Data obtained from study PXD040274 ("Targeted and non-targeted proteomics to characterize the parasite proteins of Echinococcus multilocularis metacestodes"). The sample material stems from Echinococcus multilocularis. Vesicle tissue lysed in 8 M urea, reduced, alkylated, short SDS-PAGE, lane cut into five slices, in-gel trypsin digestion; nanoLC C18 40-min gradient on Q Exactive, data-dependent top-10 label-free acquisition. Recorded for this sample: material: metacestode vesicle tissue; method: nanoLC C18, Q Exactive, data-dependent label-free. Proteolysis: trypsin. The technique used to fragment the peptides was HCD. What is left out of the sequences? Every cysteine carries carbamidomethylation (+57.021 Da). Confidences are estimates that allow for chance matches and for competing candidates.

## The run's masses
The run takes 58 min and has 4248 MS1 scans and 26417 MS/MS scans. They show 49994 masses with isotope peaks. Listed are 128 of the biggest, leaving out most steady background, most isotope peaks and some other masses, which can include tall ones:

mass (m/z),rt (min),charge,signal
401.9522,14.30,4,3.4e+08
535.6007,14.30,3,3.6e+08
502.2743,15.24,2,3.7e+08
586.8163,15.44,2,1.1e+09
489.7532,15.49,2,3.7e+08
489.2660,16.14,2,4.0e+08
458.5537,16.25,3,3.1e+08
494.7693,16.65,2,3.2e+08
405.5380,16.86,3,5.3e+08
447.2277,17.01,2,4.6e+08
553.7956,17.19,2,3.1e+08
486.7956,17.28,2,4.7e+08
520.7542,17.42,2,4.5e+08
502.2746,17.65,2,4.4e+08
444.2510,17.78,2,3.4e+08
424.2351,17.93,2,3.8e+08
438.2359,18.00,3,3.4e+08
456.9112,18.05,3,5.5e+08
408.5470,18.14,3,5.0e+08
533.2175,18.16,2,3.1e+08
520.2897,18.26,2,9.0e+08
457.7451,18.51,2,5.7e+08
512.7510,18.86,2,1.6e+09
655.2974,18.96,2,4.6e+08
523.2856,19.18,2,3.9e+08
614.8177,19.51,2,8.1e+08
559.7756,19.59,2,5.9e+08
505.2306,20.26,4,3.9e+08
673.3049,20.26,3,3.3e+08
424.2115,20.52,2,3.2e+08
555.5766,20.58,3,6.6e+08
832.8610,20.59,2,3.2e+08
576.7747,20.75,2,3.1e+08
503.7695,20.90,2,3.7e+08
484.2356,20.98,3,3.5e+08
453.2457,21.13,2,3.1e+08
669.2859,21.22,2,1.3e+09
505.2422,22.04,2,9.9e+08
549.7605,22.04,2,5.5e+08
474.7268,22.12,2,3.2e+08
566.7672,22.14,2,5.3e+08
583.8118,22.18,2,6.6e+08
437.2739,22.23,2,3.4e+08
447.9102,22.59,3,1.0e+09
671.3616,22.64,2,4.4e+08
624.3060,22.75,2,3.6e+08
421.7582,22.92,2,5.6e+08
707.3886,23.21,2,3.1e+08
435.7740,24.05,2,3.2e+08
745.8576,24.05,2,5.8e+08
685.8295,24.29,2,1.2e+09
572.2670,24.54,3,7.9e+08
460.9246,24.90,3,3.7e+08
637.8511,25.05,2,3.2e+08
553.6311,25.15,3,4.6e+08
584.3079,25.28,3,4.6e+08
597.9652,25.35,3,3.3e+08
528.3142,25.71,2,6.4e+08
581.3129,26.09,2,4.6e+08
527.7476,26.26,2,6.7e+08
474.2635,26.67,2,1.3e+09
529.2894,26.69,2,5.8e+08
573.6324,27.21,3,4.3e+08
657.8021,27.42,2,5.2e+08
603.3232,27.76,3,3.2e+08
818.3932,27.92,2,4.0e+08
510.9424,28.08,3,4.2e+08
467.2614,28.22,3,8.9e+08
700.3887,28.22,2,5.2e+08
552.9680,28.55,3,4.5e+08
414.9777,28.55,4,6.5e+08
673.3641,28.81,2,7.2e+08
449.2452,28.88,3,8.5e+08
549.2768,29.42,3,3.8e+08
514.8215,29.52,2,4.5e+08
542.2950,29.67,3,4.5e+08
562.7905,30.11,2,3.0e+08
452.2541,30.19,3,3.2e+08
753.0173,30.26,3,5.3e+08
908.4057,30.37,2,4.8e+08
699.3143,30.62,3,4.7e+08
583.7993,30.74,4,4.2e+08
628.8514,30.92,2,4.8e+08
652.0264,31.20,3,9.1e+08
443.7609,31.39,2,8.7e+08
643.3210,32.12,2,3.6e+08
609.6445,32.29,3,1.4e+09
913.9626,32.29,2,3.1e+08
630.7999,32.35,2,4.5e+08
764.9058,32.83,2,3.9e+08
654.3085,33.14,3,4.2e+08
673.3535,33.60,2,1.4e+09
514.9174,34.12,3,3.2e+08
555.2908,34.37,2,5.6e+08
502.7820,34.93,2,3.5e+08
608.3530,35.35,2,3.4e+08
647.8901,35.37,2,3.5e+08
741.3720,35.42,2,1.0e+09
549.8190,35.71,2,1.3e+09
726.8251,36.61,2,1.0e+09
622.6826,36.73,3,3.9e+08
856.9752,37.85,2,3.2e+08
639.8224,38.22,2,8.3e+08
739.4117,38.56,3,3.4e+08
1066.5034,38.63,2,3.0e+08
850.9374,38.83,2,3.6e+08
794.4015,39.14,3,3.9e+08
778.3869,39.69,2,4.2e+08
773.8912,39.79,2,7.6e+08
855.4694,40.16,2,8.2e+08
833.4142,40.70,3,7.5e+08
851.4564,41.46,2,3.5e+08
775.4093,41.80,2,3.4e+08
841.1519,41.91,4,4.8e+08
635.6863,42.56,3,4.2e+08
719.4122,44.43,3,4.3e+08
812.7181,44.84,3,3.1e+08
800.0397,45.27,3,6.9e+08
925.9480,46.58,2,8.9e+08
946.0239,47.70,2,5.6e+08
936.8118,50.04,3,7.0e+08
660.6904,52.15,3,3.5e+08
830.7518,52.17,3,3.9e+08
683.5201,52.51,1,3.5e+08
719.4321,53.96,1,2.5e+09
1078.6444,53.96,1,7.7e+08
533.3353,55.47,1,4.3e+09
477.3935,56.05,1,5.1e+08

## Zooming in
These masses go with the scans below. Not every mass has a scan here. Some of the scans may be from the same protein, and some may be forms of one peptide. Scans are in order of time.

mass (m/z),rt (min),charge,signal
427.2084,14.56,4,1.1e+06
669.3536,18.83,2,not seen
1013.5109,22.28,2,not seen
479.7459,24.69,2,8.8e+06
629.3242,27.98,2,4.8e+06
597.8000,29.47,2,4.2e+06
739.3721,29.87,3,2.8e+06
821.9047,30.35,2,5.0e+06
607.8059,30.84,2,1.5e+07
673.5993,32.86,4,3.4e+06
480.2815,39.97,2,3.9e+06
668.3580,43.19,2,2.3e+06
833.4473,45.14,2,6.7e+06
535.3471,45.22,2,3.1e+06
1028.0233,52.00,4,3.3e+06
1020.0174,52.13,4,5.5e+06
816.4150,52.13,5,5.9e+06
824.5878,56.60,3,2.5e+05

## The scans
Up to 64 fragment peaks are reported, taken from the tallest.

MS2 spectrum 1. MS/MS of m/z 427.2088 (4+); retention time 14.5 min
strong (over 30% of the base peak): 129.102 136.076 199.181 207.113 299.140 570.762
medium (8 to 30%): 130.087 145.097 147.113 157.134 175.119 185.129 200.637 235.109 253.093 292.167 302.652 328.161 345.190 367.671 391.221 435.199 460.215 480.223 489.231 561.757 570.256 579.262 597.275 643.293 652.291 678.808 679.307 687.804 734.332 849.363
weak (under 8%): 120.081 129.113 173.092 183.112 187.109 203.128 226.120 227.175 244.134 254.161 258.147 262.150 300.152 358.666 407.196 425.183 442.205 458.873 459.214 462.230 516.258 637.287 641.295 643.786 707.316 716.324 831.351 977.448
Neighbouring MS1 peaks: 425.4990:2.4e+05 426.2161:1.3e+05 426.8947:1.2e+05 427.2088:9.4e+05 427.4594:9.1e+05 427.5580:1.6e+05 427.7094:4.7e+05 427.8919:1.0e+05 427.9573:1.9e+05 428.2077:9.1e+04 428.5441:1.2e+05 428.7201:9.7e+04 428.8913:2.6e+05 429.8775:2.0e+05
Suggested sequence: KWIHEEVQACYSR, 40%; or another sequence or form, 60%
From: Uncharacterized protein (A0A068Y1B3), if the peptide is right
Peak annotations: 175.119 = y1 +R, 262.150 = y2 +S, 442.205 = y7 2+, 641.295 = b10 2+, 407.196 = y3-H2O, 687.804 = y11-NH3 2+, 129.113 = R immonium, 136.076 = Y immonium

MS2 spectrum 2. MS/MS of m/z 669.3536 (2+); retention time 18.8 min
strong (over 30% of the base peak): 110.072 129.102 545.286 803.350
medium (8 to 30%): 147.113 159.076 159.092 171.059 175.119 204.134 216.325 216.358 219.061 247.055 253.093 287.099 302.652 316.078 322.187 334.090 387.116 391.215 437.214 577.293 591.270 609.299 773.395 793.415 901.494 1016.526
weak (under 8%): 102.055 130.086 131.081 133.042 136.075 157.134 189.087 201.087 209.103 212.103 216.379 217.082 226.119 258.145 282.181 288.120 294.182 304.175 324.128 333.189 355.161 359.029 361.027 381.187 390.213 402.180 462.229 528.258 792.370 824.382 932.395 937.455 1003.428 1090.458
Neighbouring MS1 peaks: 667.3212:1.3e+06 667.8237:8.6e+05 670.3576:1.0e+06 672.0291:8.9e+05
Suggested sequence: LAHDKLDPCIR, 99%
From: Fatty acid amide hydrolase 1 (A0A068YAJ8)
Peak annotations: 175.119 = y1 +R, 545.286 = y4 +PCI, 773.395 = y6 +LD, 901.494 = y7 +K, 1016.526 = y8 +D, 577.293 = y9 2+ +H, 322.187 = b3 +LAH, 437.214 = b4 +D, 793.415 = b7 +KLD, 528.258 = y4-NH3, 304.175 = b3-H2O, 157.134 = a2, 324.128 = int. AHD, 381.187 = int. HDK, 110.072 = H immonium, 133.042 = C(cam) immonium

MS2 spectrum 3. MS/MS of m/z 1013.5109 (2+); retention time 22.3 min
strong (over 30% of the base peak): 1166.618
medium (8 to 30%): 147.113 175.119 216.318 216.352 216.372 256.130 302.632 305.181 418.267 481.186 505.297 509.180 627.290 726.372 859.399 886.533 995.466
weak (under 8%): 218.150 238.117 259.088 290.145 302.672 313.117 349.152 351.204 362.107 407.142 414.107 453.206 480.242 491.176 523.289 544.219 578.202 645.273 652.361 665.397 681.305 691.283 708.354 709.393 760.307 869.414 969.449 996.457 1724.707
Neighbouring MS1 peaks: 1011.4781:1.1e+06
Suggested sequence: no reliable match

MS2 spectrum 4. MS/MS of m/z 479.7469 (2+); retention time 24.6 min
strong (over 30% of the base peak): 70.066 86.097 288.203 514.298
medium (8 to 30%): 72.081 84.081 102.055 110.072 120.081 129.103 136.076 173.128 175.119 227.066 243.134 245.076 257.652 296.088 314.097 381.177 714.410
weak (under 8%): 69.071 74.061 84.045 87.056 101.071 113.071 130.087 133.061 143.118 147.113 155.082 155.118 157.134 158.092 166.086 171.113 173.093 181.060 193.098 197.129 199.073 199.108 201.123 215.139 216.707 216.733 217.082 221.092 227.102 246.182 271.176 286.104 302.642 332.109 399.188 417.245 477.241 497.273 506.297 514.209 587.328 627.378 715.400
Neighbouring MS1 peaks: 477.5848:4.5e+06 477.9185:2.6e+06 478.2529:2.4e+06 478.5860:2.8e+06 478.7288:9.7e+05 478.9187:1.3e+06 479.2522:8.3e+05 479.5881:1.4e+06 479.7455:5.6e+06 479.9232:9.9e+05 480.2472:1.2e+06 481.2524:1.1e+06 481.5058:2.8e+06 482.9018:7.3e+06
Suggested sequence: EDSIPELR, 99%
From: Oxalate:formate antiporter (A0A068YAB0)
Peak annotations: 175.119 = y1 +R, 288.203 = y2 +L, 417.245 = y3 +E, 514.298 = y4 +P, 257.652 = y4 2+, 627.378 = y5 +I, 714.410 = y6 +S, 245.076 = b2 +ED, 332.109 = b3 +S, 158.092 = y1-NH3, 271.176 = y2-NH3, 497.273 = y4-NH3, 227.066 = b2-H2O, 314.097 = b3-H2O, 102.055 = a1, 217.082 = a2, 173.128 = int. SI-CO, 199.108 = int. PE-CO, 201.123 = int. SI, 215.139 = int. EL-CO, 227.102 = int. PE, 243.134 = int. EL, 70.066 = P immonium, 84.045 = E-H2O immonium, 86.097 = L/I immonium

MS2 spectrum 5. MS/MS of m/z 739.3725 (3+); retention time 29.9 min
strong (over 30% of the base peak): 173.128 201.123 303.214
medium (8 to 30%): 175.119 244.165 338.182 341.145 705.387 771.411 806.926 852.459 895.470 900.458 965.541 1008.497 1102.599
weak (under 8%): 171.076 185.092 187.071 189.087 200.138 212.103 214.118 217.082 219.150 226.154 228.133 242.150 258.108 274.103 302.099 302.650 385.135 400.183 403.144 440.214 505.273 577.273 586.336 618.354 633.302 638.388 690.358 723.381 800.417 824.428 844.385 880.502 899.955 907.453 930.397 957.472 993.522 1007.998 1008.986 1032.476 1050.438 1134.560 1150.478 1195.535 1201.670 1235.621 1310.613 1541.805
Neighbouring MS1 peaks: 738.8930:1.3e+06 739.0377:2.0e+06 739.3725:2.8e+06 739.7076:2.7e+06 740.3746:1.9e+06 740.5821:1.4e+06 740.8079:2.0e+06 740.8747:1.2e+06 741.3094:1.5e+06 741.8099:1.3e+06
Suggested sequence: TVTDGEAPNEVHIFSLSDKR with an M+1 precursor, 99%
From: Epidermal growth factor receptor kinase (EmuJ_000203000, A0A087W156)
Peak annotations: 175.119 = y1 +R, 303.214 = y2 +K, 505.273 = y4 +SD, 618.354 = y5 +L, 705.387 = y6 +S, 852.459 = y7 +F, 965.541 = y8 +I, 1102.599 = y9 +H, 1201.670 = y10 +V, 1541.805 = y13 +PNE, 771.411 = y13 2+, 806.926 = y14 2+ +A, 899.955 = y16 2+ +GE, 957.472 = y17 2+ +D, 1007.998 = y18 2+ +T, 201.123 = b2 +TV, 173.128 = a2, 187.071 = int. GE, 189.087 = int. TD-CO, 212.103 = int. PN, 217.082 = int. TD, 258.108 = int. GEA, 274.103 = int. TDG, 302.099 = int. DGE, 341.145 = int. PNE, 403.144 = int. TDGE, 440.214 = int. PNEV, 577.273 = int. PNEVH, 690.358 = int. PNEVHI, 900.458 = y16 2+ isotope, 1008.497 = y18 2+ isotope

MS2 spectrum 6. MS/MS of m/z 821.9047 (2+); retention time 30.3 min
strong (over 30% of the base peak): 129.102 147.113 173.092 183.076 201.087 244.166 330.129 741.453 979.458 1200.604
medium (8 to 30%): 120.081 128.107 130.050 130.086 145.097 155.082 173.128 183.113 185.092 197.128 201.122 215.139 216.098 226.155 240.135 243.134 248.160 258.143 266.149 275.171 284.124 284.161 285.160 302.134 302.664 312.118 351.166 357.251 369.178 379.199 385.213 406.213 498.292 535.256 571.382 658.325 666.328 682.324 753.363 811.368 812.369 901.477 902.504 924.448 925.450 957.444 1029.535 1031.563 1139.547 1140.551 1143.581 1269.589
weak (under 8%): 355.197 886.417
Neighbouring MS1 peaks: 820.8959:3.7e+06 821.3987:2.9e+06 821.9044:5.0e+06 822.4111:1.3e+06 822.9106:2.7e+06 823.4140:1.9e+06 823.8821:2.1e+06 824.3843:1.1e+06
Suggested sequence: EAELGNQCPSSLLPK, 90%
From: Fatty acid amide hydrolase 1 (A0A068YAJ8)
Peak annotations: 147.113 = y1 +K, 244.166 = y2 +P, 357.251 = y3 +L, 741.453 = y7, 901.477 = y8 +C, 1029.535 = y9 +Q, 1143.581 = y10 +N, 1200.604 = y11 +G, 201.087 = b2 +EA, 330.129 = b3 +E, 129.102 = y1-H2O, 130.086 = y1-NH3, 226.155 = y2-H2O, 183.076 = b2-H2O, 312.118 = b3-H2O, 173.092 = a2, 302.134 = a3, 185.092 = int. PS, 215.139 = int. EL-CO, 243.134 = int. EL, 498.292 = int. PSSLL
Probably mixed in: VTTAESQLEFEMQK, charge 2, m/z 820.89; its peaks: 201.122 = b2, 275.171 = y2, 406.213 = y3, 535.256 = y4, 682.324 = y5, 811.368 = y6, 924.448 = y7, 1139.547 = y9

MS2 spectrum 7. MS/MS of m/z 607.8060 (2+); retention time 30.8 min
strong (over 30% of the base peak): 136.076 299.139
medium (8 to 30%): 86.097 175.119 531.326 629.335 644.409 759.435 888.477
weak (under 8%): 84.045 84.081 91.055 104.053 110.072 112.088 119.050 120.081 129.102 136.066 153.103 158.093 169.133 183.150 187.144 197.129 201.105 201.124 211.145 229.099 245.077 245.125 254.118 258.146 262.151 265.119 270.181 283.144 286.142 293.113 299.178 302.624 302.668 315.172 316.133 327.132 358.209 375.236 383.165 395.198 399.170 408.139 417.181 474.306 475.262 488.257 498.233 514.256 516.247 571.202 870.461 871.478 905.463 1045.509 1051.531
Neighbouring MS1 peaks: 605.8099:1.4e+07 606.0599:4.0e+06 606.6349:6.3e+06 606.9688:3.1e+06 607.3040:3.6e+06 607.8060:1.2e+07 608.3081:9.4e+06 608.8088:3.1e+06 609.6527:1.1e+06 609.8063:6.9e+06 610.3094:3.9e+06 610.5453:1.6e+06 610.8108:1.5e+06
Suggested sequence: YYEDLGVLSR, 99%
From: Oxalate:formate antiporter (A0A068YAB0)
Peak annotations: 175.119 = y1 +R, 262.151 = y2 +S, 375.236 = y3 +L, 474.306 = y4 +V, 531.326 = y5 +G, 644.409 = y6 +L, 759.435 = y7 +D, 888.477 = y8 +E, 1051.531 = y9 +Y, 327.132 = b2 +YY, 571.202 = b4 +ED, 158.093 = y1-NH3, 245.125 = y2-NH3, 358.209 = y3-NH3, 870.461 = y8-H2O, 299.139 = a2, 201.124 = int. LS, 245.077 = int. ED, 265.119 = int. YE-CO, 270.181 = int. LGV, 286.142 = int. DLG, 293.113 = int. YE, 408.139 = int. YED, 84.045 = E-H2O immonium, 86.097 = L/I immonium, 112.088 = R-NH3 immonium, 136.076 = Y immonium

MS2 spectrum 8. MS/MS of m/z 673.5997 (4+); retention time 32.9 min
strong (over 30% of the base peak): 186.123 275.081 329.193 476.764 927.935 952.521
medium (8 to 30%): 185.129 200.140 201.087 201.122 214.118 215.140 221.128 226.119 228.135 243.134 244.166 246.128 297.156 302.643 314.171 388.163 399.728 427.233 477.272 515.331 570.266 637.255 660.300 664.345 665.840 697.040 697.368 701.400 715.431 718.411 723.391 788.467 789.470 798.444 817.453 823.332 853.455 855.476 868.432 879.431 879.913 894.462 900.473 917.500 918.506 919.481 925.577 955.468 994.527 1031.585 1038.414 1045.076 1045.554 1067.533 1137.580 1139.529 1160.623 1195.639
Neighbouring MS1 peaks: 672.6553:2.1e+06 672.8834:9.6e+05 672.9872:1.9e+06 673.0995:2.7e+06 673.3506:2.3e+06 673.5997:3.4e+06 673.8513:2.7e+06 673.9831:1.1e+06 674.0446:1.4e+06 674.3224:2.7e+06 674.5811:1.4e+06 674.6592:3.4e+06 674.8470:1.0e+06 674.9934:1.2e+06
Suggested sequence: NCINVTADLKDHIKDPGPGELLNR with an M+2 precursor, 98%
From: Epidermal growth factor receptor kinase (EmuJ_000203000, A0A087W156)
Peak annotations: 515.331 = y4, 701.400 = y6 +GE, 798.444 = y7 +P, 399.728 = y7 2+, 855.476 = y8 +G, 952.521 = y9 +P, 476.764 = y9 2+, 1067.533 = y10 +D, 1195.639 = y11 +K, 723.391 = y13 2+ +HI, 994.527 = y18 2+, 1045.076 = y19 2+ +T, 697.040 = y19 3+, 275.081 = b2 +NC, 388.163 = b3 +I, 314.171 = y5-NH3 2+, 697.368 = y19 3+ isotope

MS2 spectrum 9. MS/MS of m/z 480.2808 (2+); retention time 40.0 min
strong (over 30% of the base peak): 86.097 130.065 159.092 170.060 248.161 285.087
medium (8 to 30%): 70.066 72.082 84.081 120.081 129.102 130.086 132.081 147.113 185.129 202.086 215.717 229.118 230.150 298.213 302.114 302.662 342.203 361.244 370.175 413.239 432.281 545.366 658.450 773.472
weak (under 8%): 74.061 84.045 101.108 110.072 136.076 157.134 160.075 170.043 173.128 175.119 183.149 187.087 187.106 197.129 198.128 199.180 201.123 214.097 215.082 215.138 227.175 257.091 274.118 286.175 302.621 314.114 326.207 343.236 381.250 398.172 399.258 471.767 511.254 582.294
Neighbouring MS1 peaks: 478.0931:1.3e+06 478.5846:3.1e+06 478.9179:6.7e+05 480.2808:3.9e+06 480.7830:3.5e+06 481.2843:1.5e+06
Suggested sequence: WDLLALTK, 99%
From: Fatty acid amide hydrolase 1 (A0A068YAJ8)
Peak annotations: 147.113 = y1 +K, 248.161 = y2 +T, 361.244 = y3 +L, 432.281 = y4 +A, 545.366 = y5 +L, 658.450 = y6 +L, 773.472 = y7 +D, 302.114 = b2 +WD, 129.102 = y1-H2O, 130.086 = y1-NH3, 230.150 = y2-H2O, 343.236 = y3-H2O, 274.118 = a2, 471.767 = precursor-NH3 2+, 286.175 = int. ALT, 298.213 = int. LLA, 342.203 = int. DLL, 399.258 = int. LALT, 413.239 = int. DLLA, 74.061 = T immonium, 84.081 = K-NH3 immonium, 86.097 = L/I immonium, 101.108 = K immonium, 159.092 = W immonium

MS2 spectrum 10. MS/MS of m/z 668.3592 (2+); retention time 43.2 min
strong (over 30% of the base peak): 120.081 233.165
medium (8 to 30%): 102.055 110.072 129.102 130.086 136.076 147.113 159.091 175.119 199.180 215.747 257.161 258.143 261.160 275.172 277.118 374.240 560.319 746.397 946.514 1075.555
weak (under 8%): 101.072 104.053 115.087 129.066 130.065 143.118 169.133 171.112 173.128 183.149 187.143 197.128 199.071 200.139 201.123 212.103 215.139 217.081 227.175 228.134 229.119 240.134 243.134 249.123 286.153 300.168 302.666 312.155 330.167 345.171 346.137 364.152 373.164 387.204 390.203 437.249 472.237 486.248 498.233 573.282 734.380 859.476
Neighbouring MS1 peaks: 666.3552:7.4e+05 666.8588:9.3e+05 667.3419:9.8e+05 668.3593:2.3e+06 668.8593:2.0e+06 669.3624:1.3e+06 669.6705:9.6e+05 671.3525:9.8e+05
Suggested sequence: LFESLWWVQK, 99%
From: Epidermal growth factor receptor kinase (EmuJ_000203000, A0A087W156)
Peak annotations: 147.113 = y1 +K, 275.172 = y2 +Q, 374.240 = y3 +V, 560.319 = y4 +W, 746.397 = y5 +W, 859.476 = y6 +L, 946.514 = y7 +S, 1075.555 = y8 +E, 261.160 = b2 +LF, 390.203 = b3 +E, 129.102 = y1-H2O, 130.086 = y1-NH3, 257.161 = y2-H2O, 258.143 = y2-NH3, 233.165 = a2, 173.128 = int. SL-CO, 199.071 = int. ES-H2O, 200.139 = int. VQ-CO, 201.123 = int. SL, 217.081 = int. ES, 228.134 = int. VQ, 249.123 = int. FE-CO, 277.118 = int. FE, 286.153 = int. WV, 300.168 = int. LW, 312.155 = int. ESL-H2O, 330.167 = int. ESL, 345.171 = int. WW-CO, 346.137 = int. FES-H2O, 364.152 = int. FES, 373.164 = int. WW, 387.204 = int. SLW, 472.237 = int. WWV, 486.248 = int. LWW, 573.282 = int. SLWW, 101.072 = Q immonium, 102.055 = E immonium, 120.081 = F immonium, 159.091 = W immonium

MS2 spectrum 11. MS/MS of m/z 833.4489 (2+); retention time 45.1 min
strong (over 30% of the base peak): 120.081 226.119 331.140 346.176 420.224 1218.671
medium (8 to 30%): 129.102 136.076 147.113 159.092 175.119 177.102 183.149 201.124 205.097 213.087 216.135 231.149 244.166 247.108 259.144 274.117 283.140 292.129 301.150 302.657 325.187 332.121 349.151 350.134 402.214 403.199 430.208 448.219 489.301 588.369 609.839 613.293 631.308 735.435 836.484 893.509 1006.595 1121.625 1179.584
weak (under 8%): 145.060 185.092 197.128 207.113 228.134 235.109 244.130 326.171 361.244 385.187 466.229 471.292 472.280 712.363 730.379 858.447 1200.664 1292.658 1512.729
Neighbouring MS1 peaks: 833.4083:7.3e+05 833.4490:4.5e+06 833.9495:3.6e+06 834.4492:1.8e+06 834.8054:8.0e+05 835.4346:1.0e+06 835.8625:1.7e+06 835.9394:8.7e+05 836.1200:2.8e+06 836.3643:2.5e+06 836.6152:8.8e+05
Suggested sequence: GFSGVPDLGTFVQTLK, 99%
From: Fatty acid amide hydrolase 1 (A0A068YAJ8)
Peak annotations: 147.113 = y1 +K, 361.244 = y3 +TL, 489.301 = y4 +Q, 588.369 = y5 +V, 735.435 = y6 +F, 836.484 = y7 +T, 893.509 = y8 +G, 1006.595 = y9 +L, 1121.625 = y10 +D, 1218.671 = y11 +P, 609.839 = y11 2+, 205.097 = b2 +GF, 292.129 = b3 +S, 349.151 = b4 +G, 448.219 = b5 +V, 129.102 = y1-H2O, 471.292 = y4-H2O, 472.280 = y4-NH3, 1200.664 = y11-H2O, 274.117 = b3-H2O, 331.140 = b4-H2O, 430.208 = b5-H2O, 177.102 = a2, 420.224 = a5, 145.060 = int. SG, 185.092 = int. PD-CO, 197.128 = int. VP, 207.113 = int. FS-CO, 213.087 = int. PD, 226.119 = int. SGV-H2O, 228.134 = int. VQ, 235.109 = int. FS, 244.130 = int. SGV, 326.171 = int. PDL, 631.308 = int. PDLGTF, 120.081 = F immonium

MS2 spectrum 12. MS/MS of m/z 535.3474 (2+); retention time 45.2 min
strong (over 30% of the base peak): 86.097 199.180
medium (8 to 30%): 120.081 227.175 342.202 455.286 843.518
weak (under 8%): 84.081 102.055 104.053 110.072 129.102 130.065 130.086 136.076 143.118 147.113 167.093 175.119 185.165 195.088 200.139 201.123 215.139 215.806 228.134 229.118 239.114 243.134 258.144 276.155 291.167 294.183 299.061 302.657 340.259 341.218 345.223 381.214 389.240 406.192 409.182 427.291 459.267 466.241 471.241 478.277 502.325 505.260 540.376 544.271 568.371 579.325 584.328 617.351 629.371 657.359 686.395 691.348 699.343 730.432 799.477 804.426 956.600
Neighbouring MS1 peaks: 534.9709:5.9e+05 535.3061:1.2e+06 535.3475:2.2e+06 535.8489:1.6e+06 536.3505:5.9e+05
Suggested sequence: LILLDLIEK, 99%
From: Phosphotransferase (EmuJ_000571500, A0A068Y0U4)
Peak annotations: 147.113 = y1 +K, 276.155 = y2 +E, 389.240 = y3 +I, 502.325 = y4 +L, 617.351 = y5 +D, 730.432 = y6 +L, 843.518 = y7 +L, 956.600 = y8 +I, 227.175 = b2 +LI, 340.259 = b3 +L, 568.371 = b5 +LD, 129.102 = y1-H2O, 130.086 = y1-NH3, 258.144 = y2-H2O, 199.180 = a2, 540.376 = a5, 201.123 = int. LD-CO, 215.139 = int. IE-CO, 229.118 = int. LD, 243.134 = int. IE, 342.202 = int. LLD, 455.286 = int. ILLD, 84.081 = K-NH3 immonium, 86.097 = L/I immonium, 102.055 = E immonium
Probably mixed in: THINLIVIGHVDSGK, charge 3, m/z 534.97; its peaks: 239.114 = b2, 291.167 = y3, 406.192 = y4, 466.241 = b4, 505.260 = y5, 579.325 = b5, 699.343 = y7

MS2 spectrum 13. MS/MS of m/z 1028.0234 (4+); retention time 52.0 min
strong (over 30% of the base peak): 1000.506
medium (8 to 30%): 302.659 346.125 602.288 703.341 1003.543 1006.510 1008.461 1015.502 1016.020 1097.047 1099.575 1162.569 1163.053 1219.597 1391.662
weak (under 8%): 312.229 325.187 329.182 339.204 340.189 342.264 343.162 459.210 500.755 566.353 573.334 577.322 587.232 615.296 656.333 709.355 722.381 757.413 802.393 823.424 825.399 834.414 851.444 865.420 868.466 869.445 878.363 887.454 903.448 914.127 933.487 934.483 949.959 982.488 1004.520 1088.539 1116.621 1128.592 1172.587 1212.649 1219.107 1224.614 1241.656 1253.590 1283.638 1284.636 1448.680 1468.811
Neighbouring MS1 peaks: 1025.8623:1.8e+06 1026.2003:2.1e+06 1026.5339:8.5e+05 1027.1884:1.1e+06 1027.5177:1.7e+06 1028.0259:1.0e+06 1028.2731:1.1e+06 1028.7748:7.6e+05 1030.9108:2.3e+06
Suggested sequence: YITETERDPPHLLYSTLYMLTEDLLVPTVTPQDSR with an M+2 precursor, 90%
From: Phosphotransferase (EmuJ_000571500, A0A068Y0U4)
Peak annotations: 602.288 = y5, 703.341 = y6 +T, 802.393 = y7 +V, 903.448 = y8 +T, 1000.506 = y9 +P, 500.755 = y9 2+, 1099.575 = y10 +V, 1212.649 = y11 +L, 1008.461 = b8, 1015.502 = b17 2+, 1097.047 = b18 2+ +Y, 1162.569 = b19 2+ +M, 1219.107 = b20 2+ +L, 1391.662 = b23 2+ +TED, 343.162 = y6-H2O 2+, 982.488 = y9-H2O, 949.959 = b16-H2O 2+, 1006.510 = b17-H2O 2+, 1088.539 = b18-NH3 2+, 346.125 = int. TED, 459.210 = int. LTED

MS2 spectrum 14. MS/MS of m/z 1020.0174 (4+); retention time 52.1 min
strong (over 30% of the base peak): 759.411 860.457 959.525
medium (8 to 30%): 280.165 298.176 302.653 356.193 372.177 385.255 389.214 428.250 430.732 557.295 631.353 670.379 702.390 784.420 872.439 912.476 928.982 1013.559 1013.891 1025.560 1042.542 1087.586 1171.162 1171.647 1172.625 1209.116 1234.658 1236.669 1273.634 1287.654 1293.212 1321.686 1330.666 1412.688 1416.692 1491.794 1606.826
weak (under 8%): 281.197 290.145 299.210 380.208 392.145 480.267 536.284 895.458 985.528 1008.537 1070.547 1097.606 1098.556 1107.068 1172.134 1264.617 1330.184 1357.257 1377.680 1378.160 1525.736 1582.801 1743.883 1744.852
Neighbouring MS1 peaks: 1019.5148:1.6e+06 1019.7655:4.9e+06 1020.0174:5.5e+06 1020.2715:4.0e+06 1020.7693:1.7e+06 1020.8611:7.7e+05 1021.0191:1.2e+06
Suggested sequence: GKLEELNQLFDEIEGFENLLHDAVSFQVTGANKVDR with an M+2 precursor, 99%
From: Epidermal growth factor receptor kinase (EmuJ_000203000, A0A087W156)
Peak annotations: 290.145 = y2 +DR, 389.214 = y3 +V, 631.353 = y5 +NK, 702.390 = y6 +A, 759.411 = y7 +G, 380.208 = y7 2+, 860.457 = y8 +T, 430.732 = y8 2+, 959.525 = y9 +V, 480.267 = y9 2+, 1087.586 = y10 +Q, 1234.658 = y11 +F, 1321.686 = y12 +S, 1491.794 = y14 +AV, 1606.826 = y15 +D, 536.284 = y15 3+, 1743.883 = y16 +H, 872.439 = y16 2+, 928.982 = y17 2+ +L, 985.528 = y18 2+ +L, 1042.542 = y19 2+ +N, 1107.068 = y20 2+ +E, 1209.116 = y22 2+ +GF, 1273.634 = y23 2+ +E, 1330.184 = y24 2+ +I, 1525.736 = y27 2+ +FDE, 299.210 = b3 +GKL, 428.250 = b4 +E, 557.295 = b5 +E, 670.379 = b6 +L, 784.420 = b7 +N, 912.476 = b8 +Q, 1025.560 = b9 +L, 1172.625 = b10 +F, 1287.654 = b11 +D, 1416.692 = b12 +E, 1377.680 = b24 2+, 1070.547 = y10-NH3, 1098.556 = y20-NH3 2+, 1264.617 = y23-H2O 2+, 281.197 = b3-H2O, 895.458 = b8-NH3, 1008.537 = b9-NH3, 1412.688 = b25-NH3 2+, 356.193 = int. LNQ, 372.177 = int. LEE, 392.145 = int. FDE

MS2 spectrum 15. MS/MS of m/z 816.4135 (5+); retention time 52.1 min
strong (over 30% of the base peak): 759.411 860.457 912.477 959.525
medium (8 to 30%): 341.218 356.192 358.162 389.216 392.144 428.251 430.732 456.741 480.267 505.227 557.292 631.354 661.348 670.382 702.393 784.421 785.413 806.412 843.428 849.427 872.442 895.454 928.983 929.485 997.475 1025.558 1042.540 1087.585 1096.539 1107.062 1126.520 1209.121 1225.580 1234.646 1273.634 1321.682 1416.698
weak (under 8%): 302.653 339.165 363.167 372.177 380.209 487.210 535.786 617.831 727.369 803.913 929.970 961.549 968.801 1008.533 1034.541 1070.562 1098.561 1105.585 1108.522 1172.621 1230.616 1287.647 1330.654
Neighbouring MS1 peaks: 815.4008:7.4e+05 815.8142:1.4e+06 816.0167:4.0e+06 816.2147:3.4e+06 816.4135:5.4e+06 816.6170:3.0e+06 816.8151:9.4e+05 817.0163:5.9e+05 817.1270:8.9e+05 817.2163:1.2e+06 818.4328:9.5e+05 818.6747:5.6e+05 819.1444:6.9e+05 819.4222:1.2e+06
Suggested sequence: GKLEELNQLFDEIEGFENLLHDAVSFQVTGANKVDR with an M+3 precursor, 99%
From: Epidermal growth factor receptor kinase (EmuJ_000203000, A0A087W156)
Peak annotations: 389.216 = y3 +VDR, 631.354 = y5 +NK, 702.393 = y6 +A, 759.411 = y7 +G, 380.209 = y7 2+, 860.457 = y8 +T, 430.732 = y8 2+, 959.525 = y9 +V, 480.267 = y9 2+, 1087.585 = y10 +Q, 1234.646 = y11 +F, 617.831 = y11 2+, 1321.682 = y12 +S, 661.348 = y12 2+, 803.913 = y15 2+ +DAV, 872.442 = y16 2+ +H, 928.983 = y17 2+ +L, 1042.540 = y19 2+ +NL, 1107.062 = y20 2+ +E, 1209.121 = y22 2+ +GF, 806.412 = y22 3+, 1273.634 = y23 2+ +E, 849.427 = y23 3+, 428.251 = b4, 557.292 = b5 +E, 670.382 = b6 +L, 784.421 = b7 +N, 912.477 = b8 +Q, 456.741 = b8 2+, 1025.558 = b9 +L, 1172.621 = b10 +F, 1287.647 = b11 +D, 1416.698 = b12 +E, 843.428 = y8-NH3, 1070.562 = y10-NH3, 535.786 = y10-NH3 2+, 1098.561 = y20-NH3 2+, 895.454 = b8-NH3, 1008.533 = b9-NH3, 341.218 = int. NLL, 356.192 = int. LNQ, 358.162 = int. DEI, 363.167 = int. SFQ, 372.177 = int. LEE, 392.144 = int. FDE, 505.227 = int. LFDE, 929.485 = y17 2+ isotope

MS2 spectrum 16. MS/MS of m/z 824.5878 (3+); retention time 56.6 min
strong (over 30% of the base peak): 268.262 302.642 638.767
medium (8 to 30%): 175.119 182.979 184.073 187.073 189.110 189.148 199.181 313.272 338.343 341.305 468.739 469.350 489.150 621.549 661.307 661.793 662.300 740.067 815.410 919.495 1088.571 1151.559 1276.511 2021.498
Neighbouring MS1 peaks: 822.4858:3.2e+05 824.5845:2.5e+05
Suggested sequence: no peptide assigned

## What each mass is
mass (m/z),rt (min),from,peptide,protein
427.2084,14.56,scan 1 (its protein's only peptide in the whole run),KWIHEEVQACYSR (only a guess),"Uncharacterized protein (A0A068Y1B3), if the peptide is right (rests on one peptide)"
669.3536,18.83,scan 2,LAHDKLDPCIR,Fatty acid amide hydrolase 1 (A0A068YAJ8)
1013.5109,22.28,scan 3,unassigned,-
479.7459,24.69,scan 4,EDSIPELR,Oxalate:formate antiporter (A0A068YAB0)
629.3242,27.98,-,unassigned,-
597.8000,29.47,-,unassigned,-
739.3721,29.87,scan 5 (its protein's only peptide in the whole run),TVTDGEAPNEVHIFSLSDKR with an M+1 precursor,Epidermal growth factor receptor kinase (A0A087W156) (rests on one peptide)
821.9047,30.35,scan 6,EAELGNQCPSSLLPK,Fatty acid amide hydrolase 1 (A0A068YAJ8)
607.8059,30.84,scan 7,YYEDLGVLSR,Oxalate:formate antiporter (A0A068YAB0)
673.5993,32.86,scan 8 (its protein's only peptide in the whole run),NCINVTADLKDHIKDPGPGELLNR with an M+2 precursor,Epidermal growth factor receptor kinase (A0A087W156) (rests on one peptide)
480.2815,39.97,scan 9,WDLLALTK,Fatty acid amide hydrolase 1 (A0A068YAJ8)
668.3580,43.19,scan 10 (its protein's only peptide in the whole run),LFESLWWVQK,Epidermal growth factor receptor kinase (A0A087W156) (rests on one peptide)
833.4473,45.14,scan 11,GFSGVPDLGTFVQTLK,Fatty acid amide hydrolase 1 (A0A068YAJ8)
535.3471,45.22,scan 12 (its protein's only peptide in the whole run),LILLDLIEK,Phosphotransferase (A0A068Y0U4) (rests on one peptide)
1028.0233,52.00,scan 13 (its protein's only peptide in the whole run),YITETERDPPHLLYSTLYMLTEDLLVPTVTPQDSR with an M+2 precursor,Phosphotransferase (A0A068Y0U4) (rests on one peptide)
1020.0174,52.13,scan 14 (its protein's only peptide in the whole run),GKLEELNQLFDEIEGFENLLHDAVSFQVTGANKVDR with an M+2 precursor,Epidermal growth factor receptor kinase (A0A087W156) (rests on one peptide)
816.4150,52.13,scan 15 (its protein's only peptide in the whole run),GKLEELNQLFDEIEGFENLLHDAVSFQVTGANKVDR with an M+3 precursor,Epidermal growth factor receptor kinase (A0A087W156) (rests on one peptide)
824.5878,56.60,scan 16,unassigned,-

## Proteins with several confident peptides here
- Scans 2, 6, 9 and 11: 4 peptides of Fatty acid amide hydrolase 1 (A0A068YAJ8). These scans cover residues 386-396, 422-429, 433-448 and 585-599 of its 602 residues.
- Scans 4 and 7: 2 peptides of Oxalate:formate antiporter (A0A068YAB0). These scans cover residues 179-188 and 219-226 of its 463 residues.
- Scans 5, 8, 10, 14 and 15: 4 peptides of Epidermal growth factor receptor kinase (EmuJ_000203000, A0A087W156). These scans cover residues 99-118, 178-213 and 237-270 of its 883 residues.
- Scans 12 and 13: 2 peptides of Phosphotransferase (EmuJ_000571500, A0A068Y0U4). These scans cover residues 310-318 and 340-374 of its 462 residues.